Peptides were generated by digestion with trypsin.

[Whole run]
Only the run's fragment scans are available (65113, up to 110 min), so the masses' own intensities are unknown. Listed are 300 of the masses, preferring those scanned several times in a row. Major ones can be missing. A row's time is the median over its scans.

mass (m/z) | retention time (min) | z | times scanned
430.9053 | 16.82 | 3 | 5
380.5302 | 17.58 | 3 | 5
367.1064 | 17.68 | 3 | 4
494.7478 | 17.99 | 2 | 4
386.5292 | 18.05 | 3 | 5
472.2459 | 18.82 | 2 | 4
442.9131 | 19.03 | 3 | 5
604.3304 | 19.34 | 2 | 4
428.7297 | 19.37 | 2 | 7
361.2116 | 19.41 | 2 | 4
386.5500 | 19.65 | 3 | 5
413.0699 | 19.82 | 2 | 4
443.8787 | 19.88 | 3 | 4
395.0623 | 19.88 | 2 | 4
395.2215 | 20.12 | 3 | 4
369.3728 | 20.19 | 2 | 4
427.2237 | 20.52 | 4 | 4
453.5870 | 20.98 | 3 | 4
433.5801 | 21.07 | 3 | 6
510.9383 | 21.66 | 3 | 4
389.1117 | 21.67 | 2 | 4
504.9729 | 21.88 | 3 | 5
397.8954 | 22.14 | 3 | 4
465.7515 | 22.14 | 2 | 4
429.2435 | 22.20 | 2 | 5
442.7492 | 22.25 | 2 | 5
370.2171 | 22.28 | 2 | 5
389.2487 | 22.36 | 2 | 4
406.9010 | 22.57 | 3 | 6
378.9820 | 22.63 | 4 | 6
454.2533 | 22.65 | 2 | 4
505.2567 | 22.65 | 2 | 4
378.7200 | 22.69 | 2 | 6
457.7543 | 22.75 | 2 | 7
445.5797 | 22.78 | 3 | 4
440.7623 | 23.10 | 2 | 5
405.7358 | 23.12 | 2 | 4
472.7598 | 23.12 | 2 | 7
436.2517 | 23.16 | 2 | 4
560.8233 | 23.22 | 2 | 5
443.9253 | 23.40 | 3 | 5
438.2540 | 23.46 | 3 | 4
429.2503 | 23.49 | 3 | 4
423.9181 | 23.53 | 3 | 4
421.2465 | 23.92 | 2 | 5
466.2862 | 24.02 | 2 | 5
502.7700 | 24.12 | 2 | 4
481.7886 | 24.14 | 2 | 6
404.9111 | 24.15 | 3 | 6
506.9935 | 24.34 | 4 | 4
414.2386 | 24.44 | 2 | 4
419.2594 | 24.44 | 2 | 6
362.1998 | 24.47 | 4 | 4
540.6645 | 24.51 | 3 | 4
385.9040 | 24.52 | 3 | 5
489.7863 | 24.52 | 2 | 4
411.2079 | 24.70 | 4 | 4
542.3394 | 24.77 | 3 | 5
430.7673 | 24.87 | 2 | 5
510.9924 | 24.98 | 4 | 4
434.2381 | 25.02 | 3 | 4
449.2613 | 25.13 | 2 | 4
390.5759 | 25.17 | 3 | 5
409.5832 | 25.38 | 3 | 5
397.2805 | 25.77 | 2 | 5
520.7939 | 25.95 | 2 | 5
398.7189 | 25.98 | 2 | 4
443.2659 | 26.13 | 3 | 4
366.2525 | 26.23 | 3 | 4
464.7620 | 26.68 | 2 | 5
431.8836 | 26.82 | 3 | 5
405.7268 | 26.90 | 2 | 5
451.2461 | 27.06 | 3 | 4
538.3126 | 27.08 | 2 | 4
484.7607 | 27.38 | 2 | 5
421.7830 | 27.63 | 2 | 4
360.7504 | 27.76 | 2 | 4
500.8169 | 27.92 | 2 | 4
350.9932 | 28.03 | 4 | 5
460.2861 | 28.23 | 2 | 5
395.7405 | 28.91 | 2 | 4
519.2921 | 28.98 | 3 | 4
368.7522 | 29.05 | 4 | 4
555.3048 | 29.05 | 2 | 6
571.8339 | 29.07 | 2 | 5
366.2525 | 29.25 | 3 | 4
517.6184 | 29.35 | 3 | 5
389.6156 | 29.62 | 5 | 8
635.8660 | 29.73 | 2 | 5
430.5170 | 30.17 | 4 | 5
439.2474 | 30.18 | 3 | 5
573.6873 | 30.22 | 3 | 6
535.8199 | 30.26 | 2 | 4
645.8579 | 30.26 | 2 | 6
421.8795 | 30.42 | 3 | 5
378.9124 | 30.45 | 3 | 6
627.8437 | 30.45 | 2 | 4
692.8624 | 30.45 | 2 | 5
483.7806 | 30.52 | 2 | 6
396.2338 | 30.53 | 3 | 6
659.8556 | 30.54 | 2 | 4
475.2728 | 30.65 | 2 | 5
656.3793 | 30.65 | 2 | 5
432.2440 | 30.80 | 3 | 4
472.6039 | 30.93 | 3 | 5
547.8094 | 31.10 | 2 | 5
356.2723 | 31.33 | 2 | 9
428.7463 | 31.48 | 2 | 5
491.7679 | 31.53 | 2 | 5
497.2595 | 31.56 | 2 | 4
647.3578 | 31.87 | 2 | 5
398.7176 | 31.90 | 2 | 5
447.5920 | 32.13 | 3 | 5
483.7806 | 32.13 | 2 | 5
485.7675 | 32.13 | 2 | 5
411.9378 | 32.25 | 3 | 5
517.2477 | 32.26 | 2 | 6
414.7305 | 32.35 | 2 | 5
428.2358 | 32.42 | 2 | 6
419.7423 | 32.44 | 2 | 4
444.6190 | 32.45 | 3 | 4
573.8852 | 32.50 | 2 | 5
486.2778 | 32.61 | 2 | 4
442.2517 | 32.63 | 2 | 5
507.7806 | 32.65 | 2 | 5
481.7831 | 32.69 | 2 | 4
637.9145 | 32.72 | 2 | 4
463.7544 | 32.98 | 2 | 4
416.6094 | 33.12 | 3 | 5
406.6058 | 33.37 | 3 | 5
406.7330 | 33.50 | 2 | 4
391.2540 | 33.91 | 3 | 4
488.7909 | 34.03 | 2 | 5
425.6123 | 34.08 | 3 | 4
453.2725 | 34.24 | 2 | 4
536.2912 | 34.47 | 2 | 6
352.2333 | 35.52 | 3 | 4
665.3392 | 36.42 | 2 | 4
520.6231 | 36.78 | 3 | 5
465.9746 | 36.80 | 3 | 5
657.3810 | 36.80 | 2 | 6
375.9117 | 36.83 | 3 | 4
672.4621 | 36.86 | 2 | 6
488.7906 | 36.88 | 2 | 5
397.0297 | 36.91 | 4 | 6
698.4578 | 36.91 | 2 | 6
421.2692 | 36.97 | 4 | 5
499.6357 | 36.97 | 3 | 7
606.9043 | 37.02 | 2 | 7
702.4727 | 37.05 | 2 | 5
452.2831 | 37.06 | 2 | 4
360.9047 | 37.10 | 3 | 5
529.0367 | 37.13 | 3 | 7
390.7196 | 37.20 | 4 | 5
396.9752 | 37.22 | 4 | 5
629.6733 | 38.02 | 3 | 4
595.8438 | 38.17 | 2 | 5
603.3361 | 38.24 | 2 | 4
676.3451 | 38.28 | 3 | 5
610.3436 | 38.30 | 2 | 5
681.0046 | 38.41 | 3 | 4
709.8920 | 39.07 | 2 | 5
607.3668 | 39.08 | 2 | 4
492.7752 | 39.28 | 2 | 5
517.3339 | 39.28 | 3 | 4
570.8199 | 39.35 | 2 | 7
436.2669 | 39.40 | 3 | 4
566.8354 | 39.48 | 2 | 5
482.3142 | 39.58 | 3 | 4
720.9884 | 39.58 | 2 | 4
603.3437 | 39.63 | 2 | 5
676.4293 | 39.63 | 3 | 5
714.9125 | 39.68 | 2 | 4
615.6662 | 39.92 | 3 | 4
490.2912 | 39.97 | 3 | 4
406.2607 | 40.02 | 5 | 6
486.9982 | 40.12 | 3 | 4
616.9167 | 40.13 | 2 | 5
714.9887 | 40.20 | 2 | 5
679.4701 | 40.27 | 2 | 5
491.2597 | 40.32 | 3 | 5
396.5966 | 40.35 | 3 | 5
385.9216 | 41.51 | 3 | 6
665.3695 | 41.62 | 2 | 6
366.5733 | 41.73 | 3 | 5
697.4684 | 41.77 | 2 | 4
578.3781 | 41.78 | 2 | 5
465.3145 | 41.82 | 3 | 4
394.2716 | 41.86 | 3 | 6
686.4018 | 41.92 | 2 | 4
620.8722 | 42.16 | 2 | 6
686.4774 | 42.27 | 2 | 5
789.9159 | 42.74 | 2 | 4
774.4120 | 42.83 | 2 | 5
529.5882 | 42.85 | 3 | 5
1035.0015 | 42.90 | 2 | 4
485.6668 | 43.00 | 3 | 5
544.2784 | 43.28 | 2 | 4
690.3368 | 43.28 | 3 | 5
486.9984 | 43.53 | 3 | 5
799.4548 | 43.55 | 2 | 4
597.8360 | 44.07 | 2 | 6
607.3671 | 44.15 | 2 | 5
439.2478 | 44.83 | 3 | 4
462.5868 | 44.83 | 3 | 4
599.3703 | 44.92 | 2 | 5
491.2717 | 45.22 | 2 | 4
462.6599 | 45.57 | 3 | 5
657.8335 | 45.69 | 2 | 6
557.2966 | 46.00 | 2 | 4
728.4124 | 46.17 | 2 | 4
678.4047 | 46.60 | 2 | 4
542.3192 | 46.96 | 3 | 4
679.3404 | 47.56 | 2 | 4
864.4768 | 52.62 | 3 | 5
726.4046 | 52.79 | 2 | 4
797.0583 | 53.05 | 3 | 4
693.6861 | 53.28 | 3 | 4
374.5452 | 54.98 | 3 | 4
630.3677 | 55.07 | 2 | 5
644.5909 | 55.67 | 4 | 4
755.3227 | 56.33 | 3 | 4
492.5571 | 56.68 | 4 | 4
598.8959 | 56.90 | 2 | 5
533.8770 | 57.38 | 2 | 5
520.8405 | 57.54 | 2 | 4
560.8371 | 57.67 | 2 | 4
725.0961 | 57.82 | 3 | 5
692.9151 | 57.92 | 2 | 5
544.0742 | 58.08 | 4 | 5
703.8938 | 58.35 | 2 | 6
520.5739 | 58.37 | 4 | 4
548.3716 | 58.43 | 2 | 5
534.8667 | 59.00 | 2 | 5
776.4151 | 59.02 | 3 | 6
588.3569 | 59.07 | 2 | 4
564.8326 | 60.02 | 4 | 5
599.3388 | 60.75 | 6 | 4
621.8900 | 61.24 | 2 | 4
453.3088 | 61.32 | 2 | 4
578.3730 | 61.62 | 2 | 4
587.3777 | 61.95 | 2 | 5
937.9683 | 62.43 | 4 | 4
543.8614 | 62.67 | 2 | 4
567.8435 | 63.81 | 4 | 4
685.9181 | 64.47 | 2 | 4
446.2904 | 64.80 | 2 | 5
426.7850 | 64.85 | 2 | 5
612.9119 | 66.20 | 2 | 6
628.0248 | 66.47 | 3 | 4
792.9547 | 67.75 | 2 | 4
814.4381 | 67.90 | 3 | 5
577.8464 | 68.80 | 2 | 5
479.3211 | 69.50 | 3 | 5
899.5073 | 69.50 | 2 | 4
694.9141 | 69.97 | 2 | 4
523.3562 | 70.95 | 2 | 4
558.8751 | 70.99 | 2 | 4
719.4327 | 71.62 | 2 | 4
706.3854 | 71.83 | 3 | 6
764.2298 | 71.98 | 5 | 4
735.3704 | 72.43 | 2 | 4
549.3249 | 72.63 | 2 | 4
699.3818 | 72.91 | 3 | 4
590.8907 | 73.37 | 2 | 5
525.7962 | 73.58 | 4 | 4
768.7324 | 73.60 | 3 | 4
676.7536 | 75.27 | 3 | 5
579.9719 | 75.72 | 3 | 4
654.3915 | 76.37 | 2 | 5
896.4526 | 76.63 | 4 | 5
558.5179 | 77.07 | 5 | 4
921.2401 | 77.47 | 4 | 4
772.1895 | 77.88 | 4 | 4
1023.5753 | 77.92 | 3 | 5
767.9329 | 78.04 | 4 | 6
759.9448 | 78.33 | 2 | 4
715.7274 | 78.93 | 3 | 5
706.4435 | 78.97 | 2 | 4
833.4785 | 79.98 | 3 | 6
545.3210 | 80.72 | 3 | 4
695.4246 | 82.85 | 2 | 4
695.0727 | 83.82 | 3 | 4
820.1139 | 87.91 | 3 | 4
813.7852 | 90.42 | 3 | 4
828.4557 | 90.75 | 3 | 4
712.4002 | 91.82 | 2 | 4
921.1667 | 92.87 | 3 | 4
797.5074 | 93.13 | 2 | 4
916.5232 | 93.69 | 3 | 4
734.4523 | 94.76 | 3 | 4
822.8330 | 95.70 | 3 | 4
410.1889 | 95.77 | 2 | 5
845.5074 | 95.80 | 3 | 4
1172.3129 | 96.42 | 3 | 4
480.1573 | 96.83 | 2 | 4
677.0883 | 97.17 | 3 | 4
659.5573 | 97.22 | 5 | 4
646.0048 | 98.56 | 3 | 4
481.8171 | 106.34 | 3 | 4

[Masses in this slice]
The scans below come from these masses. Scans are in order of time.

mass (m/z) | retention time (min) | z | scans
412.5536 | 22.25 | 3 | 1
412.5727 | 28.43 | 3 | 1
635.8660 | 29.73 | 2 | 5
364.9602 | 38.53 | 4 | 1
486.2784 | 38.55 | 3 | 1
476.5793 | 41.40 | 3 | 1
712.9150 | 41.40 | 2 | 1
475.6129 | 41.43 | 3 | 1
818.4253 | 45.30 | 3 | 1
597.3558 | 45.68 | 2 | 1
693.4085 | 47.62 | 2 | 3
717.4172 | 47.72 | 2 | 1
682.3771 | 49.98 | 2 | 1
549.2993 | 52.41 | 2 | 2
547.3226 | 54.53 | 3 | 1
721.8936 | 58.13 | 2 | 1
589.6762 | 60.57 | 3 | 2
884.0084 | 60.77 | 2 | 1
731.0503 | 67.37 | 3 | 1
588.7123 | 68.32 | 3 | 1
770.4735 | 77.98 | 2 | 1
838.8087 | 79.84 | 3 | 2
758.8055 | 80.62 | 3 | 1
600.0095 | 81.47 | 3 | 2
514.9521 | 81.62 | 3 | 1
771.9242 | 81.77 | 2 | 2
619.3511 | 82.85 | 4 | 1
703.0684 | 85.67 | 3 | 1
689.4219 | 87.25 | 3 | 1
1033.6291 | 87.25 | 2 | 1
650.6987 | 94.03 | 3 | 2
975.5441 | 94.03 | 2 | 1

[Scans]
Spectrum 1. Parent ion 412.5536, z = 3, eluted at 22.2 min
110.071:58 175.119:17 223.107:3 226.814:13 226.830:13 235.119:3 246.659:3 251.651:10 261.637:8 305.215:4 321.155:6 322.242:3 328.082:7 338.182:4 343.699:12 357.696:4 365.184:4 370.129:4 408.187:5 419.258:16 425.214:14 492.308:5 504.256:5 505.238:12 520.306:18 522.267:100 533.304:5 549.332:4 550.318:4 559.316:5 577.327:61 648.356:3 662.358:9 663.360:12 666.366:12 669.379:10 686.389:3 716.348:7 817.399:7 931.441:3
Fragment assignments:
175.119,y1
338.182,y2
425.214,y3
522.267,y4
261.637,y4(2+)
716.348,y6
817.399,y7
419.258,b1
520.306,b2
577.327,b3
357.696,b4(2+)
321.155,y2-NH3
408.187,y3-NH3
504.256,y4-H2O
505.238,y4-NH3
559.316,b3-H2O
492.308,a2
549.332,a3
235.119,internal HP
110.071,immonium H
305.215,intact tag
Top hit: (tmtpro)-NTGHPSYR
ID confidence: 99%
Next best: none

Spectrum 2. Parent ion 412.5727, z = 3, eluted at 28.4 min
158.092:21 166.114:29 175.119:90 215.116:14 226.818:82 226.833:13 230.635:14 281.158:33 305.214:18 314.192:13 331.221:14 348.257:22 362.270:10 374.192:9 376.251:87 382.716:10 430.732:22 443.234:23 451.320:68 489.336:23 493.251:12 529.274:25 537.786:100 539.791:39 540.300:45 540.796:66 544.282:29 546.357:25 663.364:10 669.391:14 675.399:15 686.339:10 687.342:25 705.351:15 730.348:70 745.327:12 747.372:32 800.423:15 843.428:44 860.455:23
Fragment assignments:
175.119,y1
331.221,y2
166.114,y2(2+)
230.635,y3(2+)
281.158,y4(2+)
747.372,y6
374.192,y6(2+)
860.455,y7
430.732,y7(2+)
376.251,b1
489.336,b2
546.357,b3
675.399,b4
158.092,y1-NH3
314.192,y2-NH3
443.234,y3-NH3
544.282,y4-NH3
730.348,y6-NH3
843.428,y7-NH3
348.257,a1
305.214,intact tag
Top hit: (tmtpro)-AIGETERR
ID confidence: 99%
Next best: none

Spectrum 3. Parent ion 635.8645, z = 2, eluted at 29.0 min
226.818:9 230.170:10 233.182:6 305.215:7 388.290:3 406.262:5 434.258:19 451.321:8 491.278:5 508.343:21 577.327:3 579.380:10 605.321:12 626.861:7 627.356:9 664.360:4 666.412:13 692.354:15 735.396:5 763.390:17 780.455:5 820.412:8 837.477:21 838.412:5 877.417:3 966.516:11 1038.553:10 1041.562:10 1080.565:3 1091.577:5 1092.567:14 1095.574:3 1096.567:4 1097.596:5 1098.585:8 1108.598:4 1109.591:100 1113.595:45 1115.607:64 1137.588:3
Fragment assignments:
451.321,y1
508.343,y2
579.380,y3
666.412,y4
780.455,y5
837.477,y6
434.258,b1
491.278,b2
605.321,b3
692.354,b4
763.390,b5
820.412,b6
406.262,a1
577.327,a3
664.360,a4
735.396,a5
626.861,p-H2O(2+)
627.356,p-NH3(2+)
305.215,intact tag
Top hit: (tmtpro)-EGNSAGK(tmtpro)
ID confidence: 99%
Next best: none

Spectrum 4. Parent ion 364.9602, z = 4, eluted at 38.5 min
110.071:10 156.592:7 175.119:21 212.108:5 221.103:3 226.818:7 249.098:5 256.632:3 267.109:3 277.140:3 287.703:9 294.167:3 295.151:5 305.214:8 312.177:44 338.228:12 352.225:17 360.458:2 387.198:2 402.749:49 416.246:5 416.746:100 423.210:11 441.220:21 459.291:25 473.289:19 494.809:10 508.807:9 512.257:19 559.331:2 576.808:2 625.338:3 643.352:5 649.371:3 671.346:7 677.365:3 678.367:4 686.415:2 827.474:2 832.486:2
Fragment assignments:
175.119,y1
312.177,y2
156.592,y2(2+)
441.220,y3
512.257,y4
256.632,y4(2+)
625.338,y5
295.151,y7(3+)
287.703,b2(2+)
352.225,b3(2+)
832.486,b4
416.746,b4(2+)
473.289,b5(2+)
508.807,b6(2+)
294.167,y2-H2O
423.210,y3-H2O
212.108,y3-H2O(2+)
686.415,b3-NH3
360.458,p-H2O(4+)
249.098,internal EH-H2O
267.109,internal EH
110.071,immonium H
305.214,intact tag
Top hit: (tmtpro)-LREELAEHR
ID confidence: 99%
Next best: none

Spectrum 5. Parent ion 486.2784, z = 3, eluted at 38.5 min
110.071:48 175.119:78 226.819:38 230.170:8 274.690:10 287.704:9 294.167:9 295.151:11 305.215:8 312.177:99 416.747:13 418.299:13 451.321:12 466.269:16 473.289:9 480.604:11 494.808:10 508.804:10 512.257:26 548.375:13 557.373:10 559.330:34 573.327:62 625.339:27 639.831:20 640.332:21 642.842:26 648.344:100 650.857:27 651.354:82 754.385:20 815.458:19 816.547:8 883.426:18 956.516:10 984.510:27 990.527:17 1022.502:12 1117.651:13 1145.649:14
Same neutral mass as scan 4, in a different charge state and at about the same time. Shared peaks include scan 4's b2(2+), b4(2+), b5(2+), b6(2+), y1, y2, y4 and y5.
Fragment assignments:
175.119,y1
312.177,y2
512.257,y4
625.339,y5
754.385,y6
883.426,y7
418.299,b1
287.704,b2(2+)
416.747,b4(2+)
473.289,b5(2+)
508.804,b6(2+)
1145.649,b7
573.327,b7(2+)
294.167,y2-H2O
295.151,y2-NH3
1022.502,y8-NH3
557.373,b2-NH3
815.458,b4-NH3
1117.651,a7
480.604,p-NH3(3+)
110.071,immonium H
305.215,intact tag
Top hit: (tmtpro)-LREELAEHR
ID confidence: 99%
Next best: none

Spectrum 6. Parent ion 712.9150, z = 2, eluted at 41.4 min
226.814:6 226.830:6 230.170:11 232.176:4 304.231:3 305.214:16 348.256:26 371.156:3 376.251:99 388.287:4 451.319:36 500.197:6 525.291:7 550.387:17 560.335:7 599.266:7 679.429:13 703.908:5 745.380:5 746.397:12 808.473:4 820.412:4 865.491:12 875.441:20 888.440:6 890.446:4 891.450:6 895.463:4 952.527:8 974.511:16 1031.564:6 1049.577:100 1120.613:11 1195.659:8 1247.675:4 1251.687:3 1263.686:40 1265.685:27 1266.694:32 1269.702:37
Fragment assignments:
451.319,y1
550.387,y2
679.429,y3
808.473,y4
865.491,y5
952.527,y6
1049.577,y7
525.291,y7(2+)
376.251,b1
560.335,b3
746.397,b5
875.441,b6
974.511,b7
1031.564,y7-H2O
348.256,a1
703.908,p-H2O(2+)
371.156,internal PSGE
500.197,internal PSGEE
599.266,internal PSGEEV
305.214,intact tag
Top hit: (tmtpro)-APSGEEVK(tmtpro)
ID confidence: 99%
Next best: none

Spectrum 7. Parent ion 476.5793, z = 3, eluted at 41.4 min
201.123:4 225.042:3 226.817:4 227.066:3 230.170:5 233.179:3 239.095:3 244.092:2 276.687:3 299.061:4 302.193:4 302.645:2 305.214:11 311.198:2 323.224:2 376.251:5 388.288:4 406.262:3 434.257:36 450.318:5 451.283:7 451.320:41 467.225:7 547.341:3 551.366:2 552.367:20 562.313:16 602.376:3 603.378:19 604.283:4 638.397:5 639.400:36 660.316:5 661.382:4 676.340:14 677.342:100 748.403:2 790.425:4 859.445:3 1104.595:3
Fragment assignments:
467.225,y3
604.283,y4
302.645,y4(2+)
434.257,b1
547.341,b2
661.382,b3
406.262,a1
305.214,intact tag
Top hit: (tmtpro)-ELNYHYER
ID confidence: 90%
Next best: none

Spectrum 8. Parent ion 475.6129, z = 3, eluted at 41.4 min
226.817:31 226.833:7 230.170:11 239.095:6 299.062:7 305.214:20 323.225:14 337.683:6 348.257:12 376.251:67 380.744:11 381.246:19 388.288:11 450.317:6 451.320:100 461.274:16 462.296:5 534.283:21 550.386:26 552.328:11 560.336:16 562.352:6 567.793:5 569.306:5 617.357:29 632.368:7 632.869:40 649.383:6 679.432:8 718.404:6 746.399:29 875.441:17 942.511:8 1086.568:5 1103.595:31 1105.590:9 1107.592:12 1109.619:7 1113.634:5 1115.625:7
The same neutral mass as scan 6, in a different charge state and at about the same time. The peaks in common include that scan's b1, b3, b5, b6, y1, y2 and y3.
Fragment assignments:
451.320,y1
550.386,y2
679.432,y3
376.251,b1
560.336,b3
617.357,b4
746.399,b5
875.441,b6
348.257,a1
718.404,a5
305.214,intact tag
Top hit: (tmtpro)-APSGEEVK(tmtpro)
ID confidence: 99%
Next best: none

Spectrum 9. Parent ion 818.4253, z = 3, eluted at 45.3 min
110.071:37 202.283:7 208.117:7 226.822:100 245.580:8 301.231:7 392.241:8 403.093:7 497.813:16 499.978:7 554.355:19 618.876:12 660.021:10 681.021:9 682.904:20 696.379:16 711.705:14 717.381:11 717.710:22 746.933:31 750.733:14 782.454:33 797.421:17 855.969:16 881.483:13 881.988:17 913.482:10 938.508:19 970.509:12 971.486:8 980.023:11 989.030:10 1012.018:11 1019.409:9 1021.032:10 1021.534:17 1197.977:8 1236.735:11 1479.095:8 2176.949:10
Fragment assignments:
497.813,b3(2+)
554.355,b4(2+)
1236.735,b5
618.876,b5(2+)
682.904,b6(2+)
746.933,b7(2+)
782.454,b8(2+)
855.969,b9(2+)
913.482,b10(2+)
970.509,b11(2+)
1021.032,b12(2+)
1012.018,b12-H2O(2+)
110.071,immonium H
1021.534,b12(2+) isotope
Top hit: (tmtpro)-QK(tmtpro)ELEQQAM(ox)DNTHVGT
ID confidence: 99%
Next best: none

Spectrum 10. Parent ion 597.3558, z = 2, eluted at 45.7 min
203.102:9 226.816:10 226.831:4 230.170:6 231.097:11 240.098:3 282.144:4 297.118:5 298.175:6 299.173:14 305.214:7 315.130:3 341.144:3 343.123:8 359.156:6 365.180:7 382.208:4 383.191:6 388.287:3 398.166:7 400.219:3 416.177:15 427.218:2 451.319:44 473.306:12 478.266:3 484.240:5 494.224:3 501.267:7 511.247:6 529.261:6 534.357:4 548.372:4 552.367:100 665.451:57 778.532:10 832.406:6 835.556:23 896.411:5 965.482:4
Fragment assignments:
451.319,y1
552.367,y2
665.451,y3
778.532,y4
835.556,y5
231.097,b2
359.156,b3
416.177,b4
529.261,b5
534.357,y2-H2O
473.306,y6-H2O(2+)
341.144,b3-H2O
398.166,b4-H2O
511.247,b5-H2O
203.102,a2
501.267,a5
297.118,internal EQG-H2O
299.173,internal QGL
315.130,internal EQG
305.214,intact tag
Top hit: TEQGLITK(tmtpro)
ID confidence: 99%
Next best: none

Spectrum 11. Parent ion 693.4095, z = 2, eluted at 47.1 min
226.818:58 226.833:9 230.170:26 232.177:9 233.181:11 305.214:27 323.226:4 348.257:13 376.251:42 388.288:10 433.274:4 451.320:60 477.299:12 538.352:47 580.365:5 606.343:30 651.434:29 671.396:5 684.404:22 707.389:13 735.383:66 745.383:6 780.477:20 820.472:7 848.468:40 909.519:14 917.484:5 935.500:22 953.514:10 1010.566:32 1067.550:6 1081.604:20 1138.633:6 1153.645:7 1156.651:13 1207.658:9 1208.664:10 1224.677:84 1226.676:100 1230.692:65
Fragment assignments:
451.320,y1
538.352,y2
651.434,y3
780.477,y4
909.519,y5
1010.566,y6
376.251,b1
477.299,b2
606.343,b3
735.383,b4
848.468,b5
935.500,b6
917.484,b6-H2O
348.257,a1
707.389,a4
820.472,a5
684.404,p-H2O(2+)
305.214,intact tag
Top hit: (tmtpro)-ATEELSK(tmtpro)
ID confidence: 99%
Next best: none

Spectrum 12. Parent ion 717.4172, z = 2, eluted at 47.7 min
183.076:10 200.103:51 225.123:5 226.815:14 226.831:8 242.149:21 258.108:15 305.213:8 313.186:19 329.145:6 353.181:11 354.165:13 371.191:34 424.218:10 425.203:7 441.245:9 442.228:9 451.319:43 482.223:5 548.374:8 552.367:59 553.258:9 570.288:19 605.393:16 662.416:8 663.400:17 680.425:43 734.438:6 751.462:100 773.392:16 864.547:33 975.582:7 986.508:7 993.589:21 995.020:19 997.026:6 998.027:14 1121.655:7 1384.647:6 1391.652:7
Fragment assignments:
451.319,y1
552.367,y2
680.425,y3
751.462,y4
864.547,y5
993.589,y6
1121.655,y7
200.103,b2
313.186,b3
441.245,b4
570.288,b5
662.416,y3-H2O
663.400,y3-NH3
734.438,y4-NH3
975.582,y6-H2O
183.076,b2-NH3
424.218,b4-NH3
553.258,b5-NH3
242.149,internal QL
258.108,internal QE
353.181,internal LQE-H2O
371.191,internal LQE
442.228,internal QEIA
305.213,intact tag
Top hit: AQLQEIAQTK(tmtpro)
ID confidence: 99%
Next best: none

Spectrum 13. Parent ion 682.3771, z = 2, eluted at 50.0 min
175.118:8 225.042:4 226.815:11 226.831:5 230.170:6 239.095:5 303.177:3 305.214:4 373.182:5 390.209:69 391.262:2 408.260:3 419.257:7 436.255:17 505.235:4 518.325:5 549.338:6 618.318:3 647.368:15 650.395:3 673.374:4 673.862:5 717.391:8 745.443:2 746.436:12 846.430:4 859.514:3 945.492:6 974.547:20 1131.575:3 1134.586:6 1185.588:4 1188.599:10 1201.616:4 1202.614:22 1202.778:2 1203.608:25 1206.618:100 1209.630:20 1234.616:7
Fragment assignments:
175.118,y1
303.177,y3
390.209,y4
505.235,y5
618.318,y6
717.391,y7
846.430,y8
945.492,y9
419.257,b1
518.325,b2
647.368,b3
746.436,b4
859.514,b5
974.547,b6
373.182,y4-NH3
391.262,a1
673.374,p-H2O(2+)
673.862,p-NH3(2+)
305.214,intact tag
Top hit: (tmtpro)-NVEVLDSGAR
ID confidence: 99%
Next best: none

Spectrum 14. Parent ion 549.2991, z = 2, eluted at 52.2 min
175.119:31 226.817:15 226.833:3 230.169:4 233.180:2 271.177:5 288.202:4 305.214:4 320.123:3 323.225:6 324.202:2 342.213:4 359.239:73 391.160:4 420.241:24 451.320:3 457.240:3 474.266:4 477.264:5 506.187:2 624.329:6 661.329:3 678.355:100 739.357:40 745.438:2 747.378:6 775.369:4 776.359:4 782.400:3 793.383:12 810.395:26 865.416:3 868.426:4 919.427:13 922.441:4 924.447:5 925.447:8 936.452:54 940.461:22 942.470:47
Fragment assignments:
175.119,y1
288.202,y2
359.239,y3
474.266,y4
624.329,b3
739.357,b4
810.395,b5
271.177,y2-NH3
342.213,y3-NH3
457.240,y4-NH3
782.400,a5
305.214,intact tag
Top hit: (tmtpro)-STMDALR
ID confidence: 65%
Next best: none

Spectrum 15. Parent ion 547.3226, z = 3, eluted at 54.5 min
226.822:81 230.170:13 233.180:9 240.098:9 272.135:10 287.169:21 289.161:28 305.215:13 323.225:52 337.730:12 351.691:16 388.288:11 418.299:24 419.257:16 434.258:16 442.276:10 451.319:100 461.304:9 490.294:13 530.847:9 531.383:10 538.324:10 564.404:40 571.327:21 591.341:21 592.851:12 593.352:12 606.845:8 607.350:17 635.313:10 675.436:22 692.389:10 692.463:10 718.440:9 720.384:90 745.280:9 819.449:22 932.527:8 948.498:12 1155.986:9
Fragment assignments:
451.319,y1
564.404,y2
692.463,y3
419.257,b1
490.294,b2
591.341,b3
720.384,b4
819.449,b5
948.498,b6
675.436,y3-NH3
692.389,a4
305.215,intact tag
Top hit: (tmtpro)-NATEVEQLK(tmtpro)
ID confidence: 99%
Next best: none

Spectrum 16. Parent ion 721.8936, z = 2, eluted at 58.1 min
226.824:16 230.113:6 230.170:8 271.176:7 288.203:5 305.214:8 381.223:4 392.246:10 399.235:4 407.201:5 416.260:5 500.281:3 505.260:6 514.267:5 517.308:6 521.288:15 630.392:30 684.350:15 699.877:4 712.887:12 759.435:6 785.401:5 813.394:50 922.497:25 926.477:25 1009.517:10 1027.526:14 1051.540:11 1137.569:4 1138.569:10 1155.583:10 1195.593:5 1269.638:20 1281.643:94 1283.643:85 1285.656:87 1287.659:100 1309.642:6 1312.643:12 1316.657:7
Fragment assignments:
288.203,y2
416.260,y3
517.308,y4
630.392,y5
759.435,y6
922.497,y7
1051.540,y8
392.246,b1
521.288,b2
684.350,b3
813.394,b4
926.477,b5
1027.526,b6
1155.583,b7
271.176,y2-NH3
399.235,y3-NH3
500.281,y4-NH3
1009.517,b6-H2O
1137.569,b7-H2O
785.401,a4
712.887,p-H2O(2+)
305.214,intact tag
Top hit: (tmtpro)-SEYELTQLR
ID confidence: 99%
Next best: none

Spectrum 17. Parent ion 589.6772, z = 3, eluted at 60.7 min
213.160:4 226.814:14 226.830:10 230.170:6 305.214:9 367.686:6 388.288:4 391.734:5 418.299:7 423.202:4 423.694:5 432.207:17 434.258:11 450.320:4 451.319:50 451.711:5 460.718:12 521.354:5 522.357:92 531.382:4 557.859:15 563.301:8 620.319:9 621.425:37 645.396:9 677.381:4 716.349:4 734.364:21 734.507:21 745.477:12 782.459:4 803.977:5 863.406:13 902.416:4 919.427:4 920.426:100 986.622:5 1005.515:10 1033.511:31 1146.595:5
Fragment assignments:
451.319,y1
522.357,y2
621.425,y3
734.507,y4
434.258,b1
563.301,b2
620.319,b3
734.364,b4
863.406,b5
920.426,b6
1033.511,b7
1146.595,b8
716.349,b4-H2O
902.416,b6-H2O
1005.515,a7
213.160,internal LV
305.214,intact tag
Top hit: (tmtpro)-EEGNEGILVAK(tmtpro)
ID confidence: 99%
Next best: none

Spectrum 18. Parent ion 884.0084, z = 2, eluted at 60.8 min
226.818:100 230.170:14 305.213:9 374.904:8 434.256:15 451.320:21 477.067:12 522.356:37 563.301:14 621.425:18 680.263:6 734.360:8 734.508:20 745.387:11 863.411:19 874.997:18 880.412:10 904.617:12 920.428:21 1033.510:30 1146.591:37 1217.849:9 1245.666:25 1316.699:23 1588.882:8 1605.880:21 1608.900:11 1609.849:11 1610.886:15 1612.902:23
The same neutral mass as scan 17, in a different charge state and at about the same time. The peaks in common include that scan's b5, b6, b7, b8, y1, y2, y3 and y4.
Fragment assignments:
451.320,y1
522.356,y2
621.425,y3
734.508,y4
904.617,y6
434.256,b1
563.301,b2
734.360,b4
863.411,b5
920.428,b6
1033.510,b7
1146.591,b8
1245.666,b9
1316.699,b10
874.997,p-H2O(2+)
305.213,intact tag
Top hit: (tmtpro)-EEGNEGILVAK(tmtpro)
ID confidence: 99%
Next best: none

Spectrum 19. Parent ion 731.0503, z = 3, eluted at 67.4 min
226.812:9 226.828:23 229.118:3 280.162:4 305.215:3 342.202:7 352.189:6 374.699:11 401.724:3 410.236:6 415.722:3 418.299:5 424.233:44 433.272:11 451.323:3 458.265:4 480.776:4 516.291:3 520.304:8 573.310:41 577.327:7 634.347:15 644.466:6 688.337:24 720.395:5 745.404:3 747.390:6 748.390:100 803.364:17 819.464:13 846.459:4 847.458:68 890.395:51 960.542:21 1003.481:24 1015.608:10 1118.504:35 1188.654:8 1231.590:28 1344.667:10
Fragment assignments:
516.291,y5
573.310,y6
688.337,y7
803.364,y8
890.395,y9
1003.481,y10
1118.504,y11
1231.590,y12
1344.667,y13
433.272,b1
520.304,b2
577.327,b3
634.347,b4
748.390,b5
847.458,b6
960.542,b7
1188.654,b9
720.395,a5
819.464,a6
229.118,internal ID
342.202,internal IID
305.215,intact tag
Top hit: (tmtpro)-QSGGNVIIDISDDGGGINR
ID confidence: 99%
Next best: none

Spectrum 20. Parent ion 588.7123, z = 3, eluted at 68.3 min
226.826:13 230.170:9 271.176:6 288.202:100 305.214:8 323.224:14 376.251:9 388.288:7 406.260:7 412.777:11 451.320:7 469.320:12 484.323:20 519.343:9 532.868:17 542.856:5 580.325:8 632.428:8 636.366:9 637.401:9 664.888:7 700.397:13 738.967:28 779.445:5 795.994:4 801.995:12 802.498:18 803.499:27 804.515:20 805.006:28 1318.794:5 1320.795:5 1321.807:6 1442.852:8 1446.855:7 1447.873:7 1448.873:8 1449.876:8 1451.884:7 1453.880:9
Fragment assignments:
288.202,y2
700.397,y6
406.260,b1
519.343,b2
632.428,b3
532.868,b4(2+)
738.967,b8(2+)
271.176,y2-NH3
305.214,intact tag
Top hit: (tmtpro)-TLIK(tmtpro)PISDLR
ID confidence: 99%
Next best: none

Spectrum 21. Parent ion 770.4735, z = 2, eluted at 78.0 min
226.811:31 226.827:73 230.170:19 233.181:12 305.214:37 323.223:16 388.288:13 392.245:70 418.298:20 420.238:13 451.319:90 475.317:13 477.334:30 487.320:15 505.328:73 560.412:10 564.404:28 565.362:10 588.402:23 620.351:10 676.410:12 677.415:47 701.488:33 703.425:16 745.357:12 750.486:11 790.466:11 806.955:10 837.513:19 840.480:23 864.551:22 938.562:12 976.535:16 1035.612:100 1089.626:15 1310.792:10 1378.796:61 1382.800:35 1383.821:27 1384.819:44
Fragment assignments:
451.319,y1
564.404,y2
750.486,y3
837.513,y4
938.562,y5
1035.612,y6
392.245,b1
505.328,b2
703.425,b4
790.466,b5
976.535,b6
1089.626,b7
487.320,b2-H2O
477.334,a2
305.214,intact tag
Top hit: (tmtpro)-SIPTSWLK(tmtpro)
ID confidence: 99%
Next best: none

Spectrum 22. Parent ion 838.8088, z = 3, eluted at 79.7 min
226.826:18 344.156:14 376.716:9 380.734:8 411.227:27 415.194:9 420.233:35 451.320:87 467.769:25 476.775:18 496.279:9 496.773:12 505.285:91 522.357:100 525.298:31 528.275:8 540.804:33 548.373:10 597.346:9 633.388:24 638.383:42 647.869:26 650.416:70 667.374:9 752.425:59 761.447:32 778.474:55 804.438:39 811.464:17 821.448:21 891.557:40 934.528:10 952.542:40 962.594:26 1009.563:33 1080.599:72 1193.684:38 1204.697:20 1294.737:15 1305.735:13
Fragment assignments:
451.320,y1
522.357,y2
952.542,y6
476.775,y6(2+)
1080.599,y7
540.804,y7(2+)
1193.684,y8
597.346,y8(2+)
1294.737,y9
647.869,y9(2+)
934.528,y6-H2O
467.769,y6-H2O(2+)
548.373,a3
344.156,internal NQT
Top hit: (tmtpro)-SALREMLDTLQNQTSAK(tmtpro)
ID confidence: 35%
Next best: none

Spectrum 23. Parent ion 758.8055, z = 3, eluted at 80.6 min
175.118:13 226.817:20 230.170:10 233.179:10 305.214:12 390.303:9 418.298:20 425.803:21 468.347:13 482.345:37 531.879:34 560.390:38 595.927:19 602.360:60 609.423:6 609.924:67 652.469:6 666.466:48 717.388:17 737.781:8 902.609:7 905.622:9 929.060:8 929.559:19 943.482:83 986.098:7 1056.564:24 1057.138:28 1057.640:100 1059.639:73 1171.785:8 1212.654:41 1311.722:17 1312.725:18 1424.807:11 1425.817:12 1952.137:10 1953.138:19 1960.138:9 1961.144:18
Fragment assignments:
175.118,y1
602.360,y5
717.388,y6
943.482,y8
1056.564,y9
1212.654,y11
1311.722,y12
1424.807,y13
929.060,y14(2+)
418.298,b1
425.803,b2(2+)
482.345,b3(2+)
531.879,b4(2+)
560.390,b5(2+)
609.924,b6(2+)
666.466,b7(2+)
390.303,a1
305.214,intact tag
1312.725,y12 isotope
1425.817,y13 isotope
Top hit: (tmtpro)-IK(tmtpro)LVGVIPEDQSVLR
ID confidence: 99%
Next best: none

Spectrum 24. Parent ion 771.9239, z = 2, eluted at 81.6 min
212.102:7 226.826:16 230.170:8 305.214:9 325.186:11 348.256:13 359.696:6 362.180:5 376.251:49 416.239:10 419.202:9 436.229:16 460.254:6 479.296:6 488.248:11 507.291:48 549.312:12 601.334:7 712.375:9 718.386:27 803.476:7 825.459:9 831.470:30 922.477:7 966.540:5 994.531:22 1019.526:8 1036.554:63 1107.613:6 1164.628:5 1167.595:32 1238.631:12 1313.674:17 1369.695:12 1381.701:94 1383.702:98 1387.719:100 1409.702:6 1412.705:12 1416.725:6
Fragment assignments:
436.229,y4
549.312,y5
712.375,y6
825.459,y7
1036.554,y9
1167.595,y10
376.251,b1
507.291,b2
718.386,b4
831.470,b5
994.531,b6
1107.613,b7
1164.628,b8
362.180,y3-NH3
419.202,y4-NH3
922.477,y8-NH3
1019.526,y9-NH3
348.256,a1
479.296,a2
803.476,a5
966.540,a6
212.102,internal PN
325.186,internal PNL
488.248,internal PNLY
601.334,internal PNLYI
305.214,intact tag
Top hit: (tmtpro)-AMPNLYIGFGR
ID confidence: 99%
Next best: none

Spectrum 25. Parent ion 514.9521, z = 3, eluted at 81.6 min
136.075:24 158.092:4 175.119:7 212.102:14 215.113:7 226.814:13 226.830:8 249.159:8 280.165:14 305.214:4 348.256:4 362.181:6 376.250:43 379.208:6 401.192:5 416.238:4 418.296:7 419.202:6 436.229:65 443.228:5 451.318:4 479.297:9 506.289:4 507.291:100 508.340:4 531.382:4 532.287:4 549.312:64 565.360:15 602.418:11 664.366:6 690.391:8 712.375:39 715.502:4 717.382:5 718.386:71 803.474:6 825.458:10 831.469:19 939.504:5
Same neutral mass as scan 24, in a different charge state and at about the same time. Recurring here: scan 24's b1, b2, b4, b5, y4, y5, y6 and y7.
Fragment assignments:
175.119,y1
379.208,y3
436.229,y4
549.312,y5
712.375,y6
825.458,y7
939.504,y8
376.250,b1
507.291,b2
718.386,b4
831.469,b5
158.092,y1-NH3
215.113,y2-NH3
362.181,y3-NH3
419.202,y4-NH3
532.287,y5-NH3
348.256,a1
479.297,a2
690.391,a4
803.474,a5
212.102,internal PN
136.075,immonium Y
305.214,intact tag
Top hit: (tmtpro)-AMPNLYIGFGR
ID confidence: 99%
Next best: none

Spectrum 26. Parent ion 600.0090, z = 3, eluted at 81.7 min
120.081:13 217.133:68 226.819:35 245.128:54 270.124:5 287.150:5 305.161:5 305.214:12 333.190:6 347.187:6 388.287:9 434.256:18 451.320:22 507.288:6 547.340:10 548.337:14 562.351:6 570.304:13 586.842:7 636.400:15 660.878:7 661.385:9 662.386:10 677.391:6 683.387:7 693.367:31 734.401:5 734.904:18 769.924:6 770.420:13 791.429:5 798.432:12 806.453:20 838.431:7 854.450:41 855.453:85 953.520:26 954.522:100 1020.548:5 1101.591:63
Fragment assignments:
451.320,y1
636.400,y3
507.288,b1
693.367,b2
806.453,b3
1020.548,b5
562.351,y2-NH3
305.214,intact tag
Top hit: (tmtpro)-W(ox)WIVDAAGQK(tmtpro)
ID confidence: 40%
Next best: none

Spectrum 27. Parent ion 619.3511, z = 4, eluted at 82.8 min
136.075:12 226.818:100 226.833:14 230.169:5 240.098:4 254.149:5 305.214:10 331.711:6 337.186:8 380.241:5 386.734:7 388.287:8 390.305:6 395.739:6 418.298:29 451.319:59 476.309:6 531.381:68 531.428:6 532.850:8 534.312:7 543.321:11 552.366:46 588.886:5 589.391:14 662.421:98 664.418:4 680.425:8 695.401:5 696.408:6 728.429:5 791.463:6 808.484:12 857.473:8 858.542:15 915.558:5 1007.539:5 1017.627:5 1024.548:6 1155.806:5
Fragment assignments:
451.319,y1
552.366,y2
680.425,y3
808.484,y4
1024.548,y6
418.298,b1
531.381,b2
662.421,b3
858.542,b5
915.558,b6
331.711,y3-H2O(2+)
791.463,y4-NH3
395.739,y4-H2O(2+)
1007.539,y6-NH3
390.305,a1
254.149,internal PVG
136.075,immonium Y
305.214,intact tag
Top hit: (tmtpro)-LIMPVGTSLAYTDQQTK(tmtpro)
ID confidence: 99%
Next best: none

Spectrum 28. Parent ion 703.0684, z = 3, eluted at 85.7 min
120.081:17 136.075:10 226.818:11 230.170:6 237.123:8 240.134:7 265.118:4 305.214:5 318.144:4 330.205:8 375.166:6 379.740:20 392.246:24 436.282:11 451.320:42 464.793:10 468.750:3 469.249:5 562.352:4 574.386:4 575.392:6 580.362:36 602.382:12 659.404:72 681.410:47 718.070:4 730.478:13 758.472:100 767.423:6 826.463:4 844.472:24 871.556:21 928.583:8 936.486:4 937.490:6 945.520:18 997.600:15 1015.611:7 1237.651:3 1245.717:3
Fragment assignments:
451.320,y1
580.362,y2
681.410,y3
844.472,y4
945.520,y5
392.246,b1
602.382,b3
659.404,b4
758.472,b5
871.556,b6
928.583,b7
1015.611,b8
562.352,y2-H2O
826.463,y4-H2O
997.600,b8-H2O
1245.717,b10-H2O
574.386,a3
730.478,a5
237.123,internal TY-CO
265.118,internal TY
120.081,immonium F
136.075,immonium Y
305.214,intact tag
Top hit: (tmtpro)-SPLGVIGSFTYTEK(tmtpro)
ID confidence: 99%
Next best: none

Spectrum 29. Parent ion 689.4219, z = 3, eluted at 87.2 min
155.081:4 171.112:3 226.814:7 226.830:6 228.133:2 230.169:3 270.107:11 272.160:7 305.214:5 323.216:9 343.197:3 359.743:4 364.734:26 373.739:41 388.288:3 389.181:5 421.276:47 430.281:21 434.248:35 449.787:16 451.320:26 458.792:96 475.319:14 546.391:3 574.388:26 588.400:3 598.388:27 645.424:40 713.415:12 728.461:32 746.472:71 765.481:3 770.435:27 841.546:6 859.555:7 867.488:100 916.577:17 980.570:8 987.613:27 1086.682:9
Fragment assignments:
451.320,y1
598.388,y2
713.415,y3
770.435,y4
867.488,y5
434.248,y5(2+)
980.570,y6
475.319,b2
574.388,b3
645.424,b4
746.472,b5
859.555,b6
916.577,b7
987.613,b8
1086.682,b9
728.461,b5-H2O
841.546,b6-H2O
546.391,a3
155.081,internal PG
171.112,internal AV
228.133,internal GAV
270.107,internal PGD
272.160,internal VAT
343.197,internal AVAT
305.214,intact tag
Top hit: (tmtpro)-VAVATIGAVLPGDFK(tmtpro)
ID confidence: 99%
Next best: none

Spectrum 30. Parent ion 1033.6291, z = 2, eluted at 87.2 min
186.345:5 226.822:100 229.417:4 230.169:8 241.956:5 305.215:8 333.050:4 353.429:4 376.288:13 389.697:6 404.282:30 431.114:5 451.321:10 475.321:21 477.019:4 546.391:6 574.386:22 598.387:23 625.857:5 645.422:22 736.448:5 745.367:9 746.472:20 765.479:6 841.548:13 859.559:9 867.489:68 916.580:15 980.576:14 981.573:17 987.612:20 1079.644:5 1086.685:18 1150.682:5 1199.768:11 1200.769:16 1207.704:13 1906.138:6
Same neutral mass as scan 29, at another charge and at about the same time. The peaks in common include that scan's b6, b7, b8, b9, y1, y2, y5 and y6.
Fragment assignments:
451.321,y1
598.387,y2
867.489,y5
980.576,y6
1079.644,y7
1150.682,y8
1207.704,y9
404.282,b1
475.321,b2
574.386,b3
645.422,b4
746.472,b5
859.559,b6
916.580,b7
987.612,b8
1086.685,b9
1199.768,b10
841.548,b6-H2O
376.288,a1
546.391,a3
305.215,intact tag
981.573,y6 isotope
Top hit: (tmtpro)-VAVATIGAVLPGDFK(tmtpro)
ID confidence: 99%
Next best: none

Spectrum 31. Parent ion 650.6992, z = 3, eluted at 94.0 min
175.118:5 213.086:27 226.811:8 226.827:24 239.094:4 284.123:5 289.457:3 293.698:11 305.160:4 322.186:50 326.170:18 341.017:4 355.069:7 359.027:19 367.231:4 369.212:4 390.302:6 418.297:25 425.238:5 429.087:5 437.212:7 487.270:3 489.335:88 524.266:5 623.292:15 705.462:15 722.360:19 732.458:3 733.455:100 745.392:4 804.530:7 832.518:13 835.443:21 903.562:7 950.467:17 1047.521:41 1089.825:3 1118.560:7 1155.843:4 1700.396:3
Fragment assignments:
175.118,y1
322.186,y2
437.212,y3
623.292,y4
722.360,y5
835.443,y6
950.467,y7
1047.521,y8
524.266,y8(2+)
1118.560,y9
418.297,b1
489.335,b2
733.455,b4
832.518,b5
903.562,b6
305.160,y2-NH3
390.302,a1
705.462,a4
804.530,a5
213.086,internal PD
284.123,internal APD
326.170,internal PDI
425.238,internal PDIV
Top hit: (tmtpro)-LAPFVAPDIVWDFR
ID confidence: 99%
Next best: none

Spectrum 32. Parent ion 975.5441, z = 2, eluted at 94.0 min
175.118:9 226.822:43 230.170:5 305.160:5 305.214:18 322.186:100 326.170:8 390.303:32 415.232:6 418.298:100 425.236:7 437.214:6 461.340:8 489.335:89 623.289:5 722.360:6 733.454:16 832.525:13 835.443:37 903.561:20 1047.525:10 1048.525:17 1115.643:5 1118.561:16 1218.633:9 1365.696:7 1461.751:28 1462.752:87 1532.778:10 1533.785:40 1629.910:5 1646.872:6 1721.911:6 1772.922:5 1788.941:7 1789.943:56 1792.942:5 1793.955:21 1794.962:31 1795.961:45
The same neutral mass as scan 31, in a different charge state and at about the same time. Recurring here: scan 31's y1, y2, y3, y4, y5, y6, y8 and y9.
Fragment assignments:
175.118,y1
322.186,y2
437.214,y3
623.289,y4
722.360,y5
835.443,y6
1047.525,y8
1118.561,y9
1461.751,y12
1532.778,y13
418.298,b1
489.335,b2
733.454,b4
832.525,b5
903.561,b6
1115.643,b8
305.160,y2-NH3
390.303,a1
461.340,a2
326.170,internal PDI
415.232,internal APFV
425.236,internal PDIV
305.214,intact tag
Top hit: (tmtpro)-LAPFVAPDIVWDFR
ID confidence: 99%
Next best: none

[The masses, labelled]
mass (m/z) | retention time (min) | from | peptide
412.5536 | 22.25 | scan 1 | (tmtpro)-NTGHPSYR
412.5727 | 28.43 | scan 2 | (tmtpro)-AIGETERR
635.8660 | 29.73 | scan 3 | (tmtpro)-EGNSAGK(tmtpro)
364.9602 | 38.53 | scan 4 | (tmtpro)-LREELAEHR
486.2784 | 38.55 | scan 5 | (tmtpro)-LREELAEHR
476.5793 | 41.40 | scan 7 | (tmtpro)-ELNYHYER
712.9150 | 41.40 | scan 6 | (tmtpro)-APSGEEVK(tmtpro)
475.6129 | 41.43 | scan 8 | (tmtpro)-APSGEEVK(tmtpro)
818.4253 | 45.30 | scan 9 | (tmtpro)-QK(tmtpro)ELEQQAM(ox)DNTHVGT
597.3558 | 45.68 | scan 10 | TEQGLITK(tmtpro)
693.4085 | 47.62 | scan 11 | (tmtpro)-ATEELSK(tmtpro)
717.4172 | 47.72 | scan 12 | AQLQEIAQTK(tmtpro)
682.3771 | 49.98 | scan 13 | (tmtpro)-NVEVLDSGAR
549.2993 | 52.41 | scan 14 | (tmtpro)-STMDALR (uncertain)
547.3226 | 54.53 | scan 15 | (tmtpro)-NATEVEQLK(tmtpro)
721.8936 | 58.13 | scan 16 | (tmtpro)-SEYELTQLR
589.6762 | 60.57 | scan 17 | (tmtpro)-EEGNEGILVAK(tmtpro)
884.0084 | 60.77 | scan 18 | (tmtpro)-EEGNEGILVAK(tmtpro)
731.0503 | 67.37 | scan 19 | (tmtpro)-QSGGNVIIDISDDGGGINR
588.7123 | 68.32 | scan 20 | (tmtpro)-TLIK(tmtpro)PISDLR
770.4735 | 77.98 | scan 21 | (tmtpro)-SIPTSWLK(tmtpro)
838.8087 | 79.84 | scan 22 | (tmtpro)-SALREMLDTLQNQTSAK(tmtpro) (only a guess)
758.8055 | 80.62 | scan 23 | (tmtpro)-IK(tmtpro)LVGVIPEDQSVLR
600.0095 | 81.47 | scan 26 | (tmtpro)-W(ox)WIVDAAGQK(tmtpro) (only a guess)
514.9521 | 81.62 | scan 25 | (tmtpro)-AMPNLYIGFGR
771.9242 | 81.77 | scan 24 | (tmtpro)-AMPNLYIGFGR
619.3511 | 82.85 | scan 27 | (tmtpro)-LIMPVGTSLAYTDQQTK(tmtpro)
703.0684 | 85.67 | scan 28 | (tmtpro)-SPLGVIGSFTYTEK(tmtpro)
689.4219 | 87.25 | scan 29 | (tmtpro)-VAVATIGAVLPGDFK(tmtpro)
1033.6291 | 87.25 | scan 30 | (tmtpro)-VAVATIGAVLPGDFK(tmtpro)
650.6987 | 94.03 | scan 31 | (tmtpro)-LAPFVAPDIVWDFR
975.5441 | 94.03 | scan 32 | (tmtpro)-LAPFVAPDIVWDFR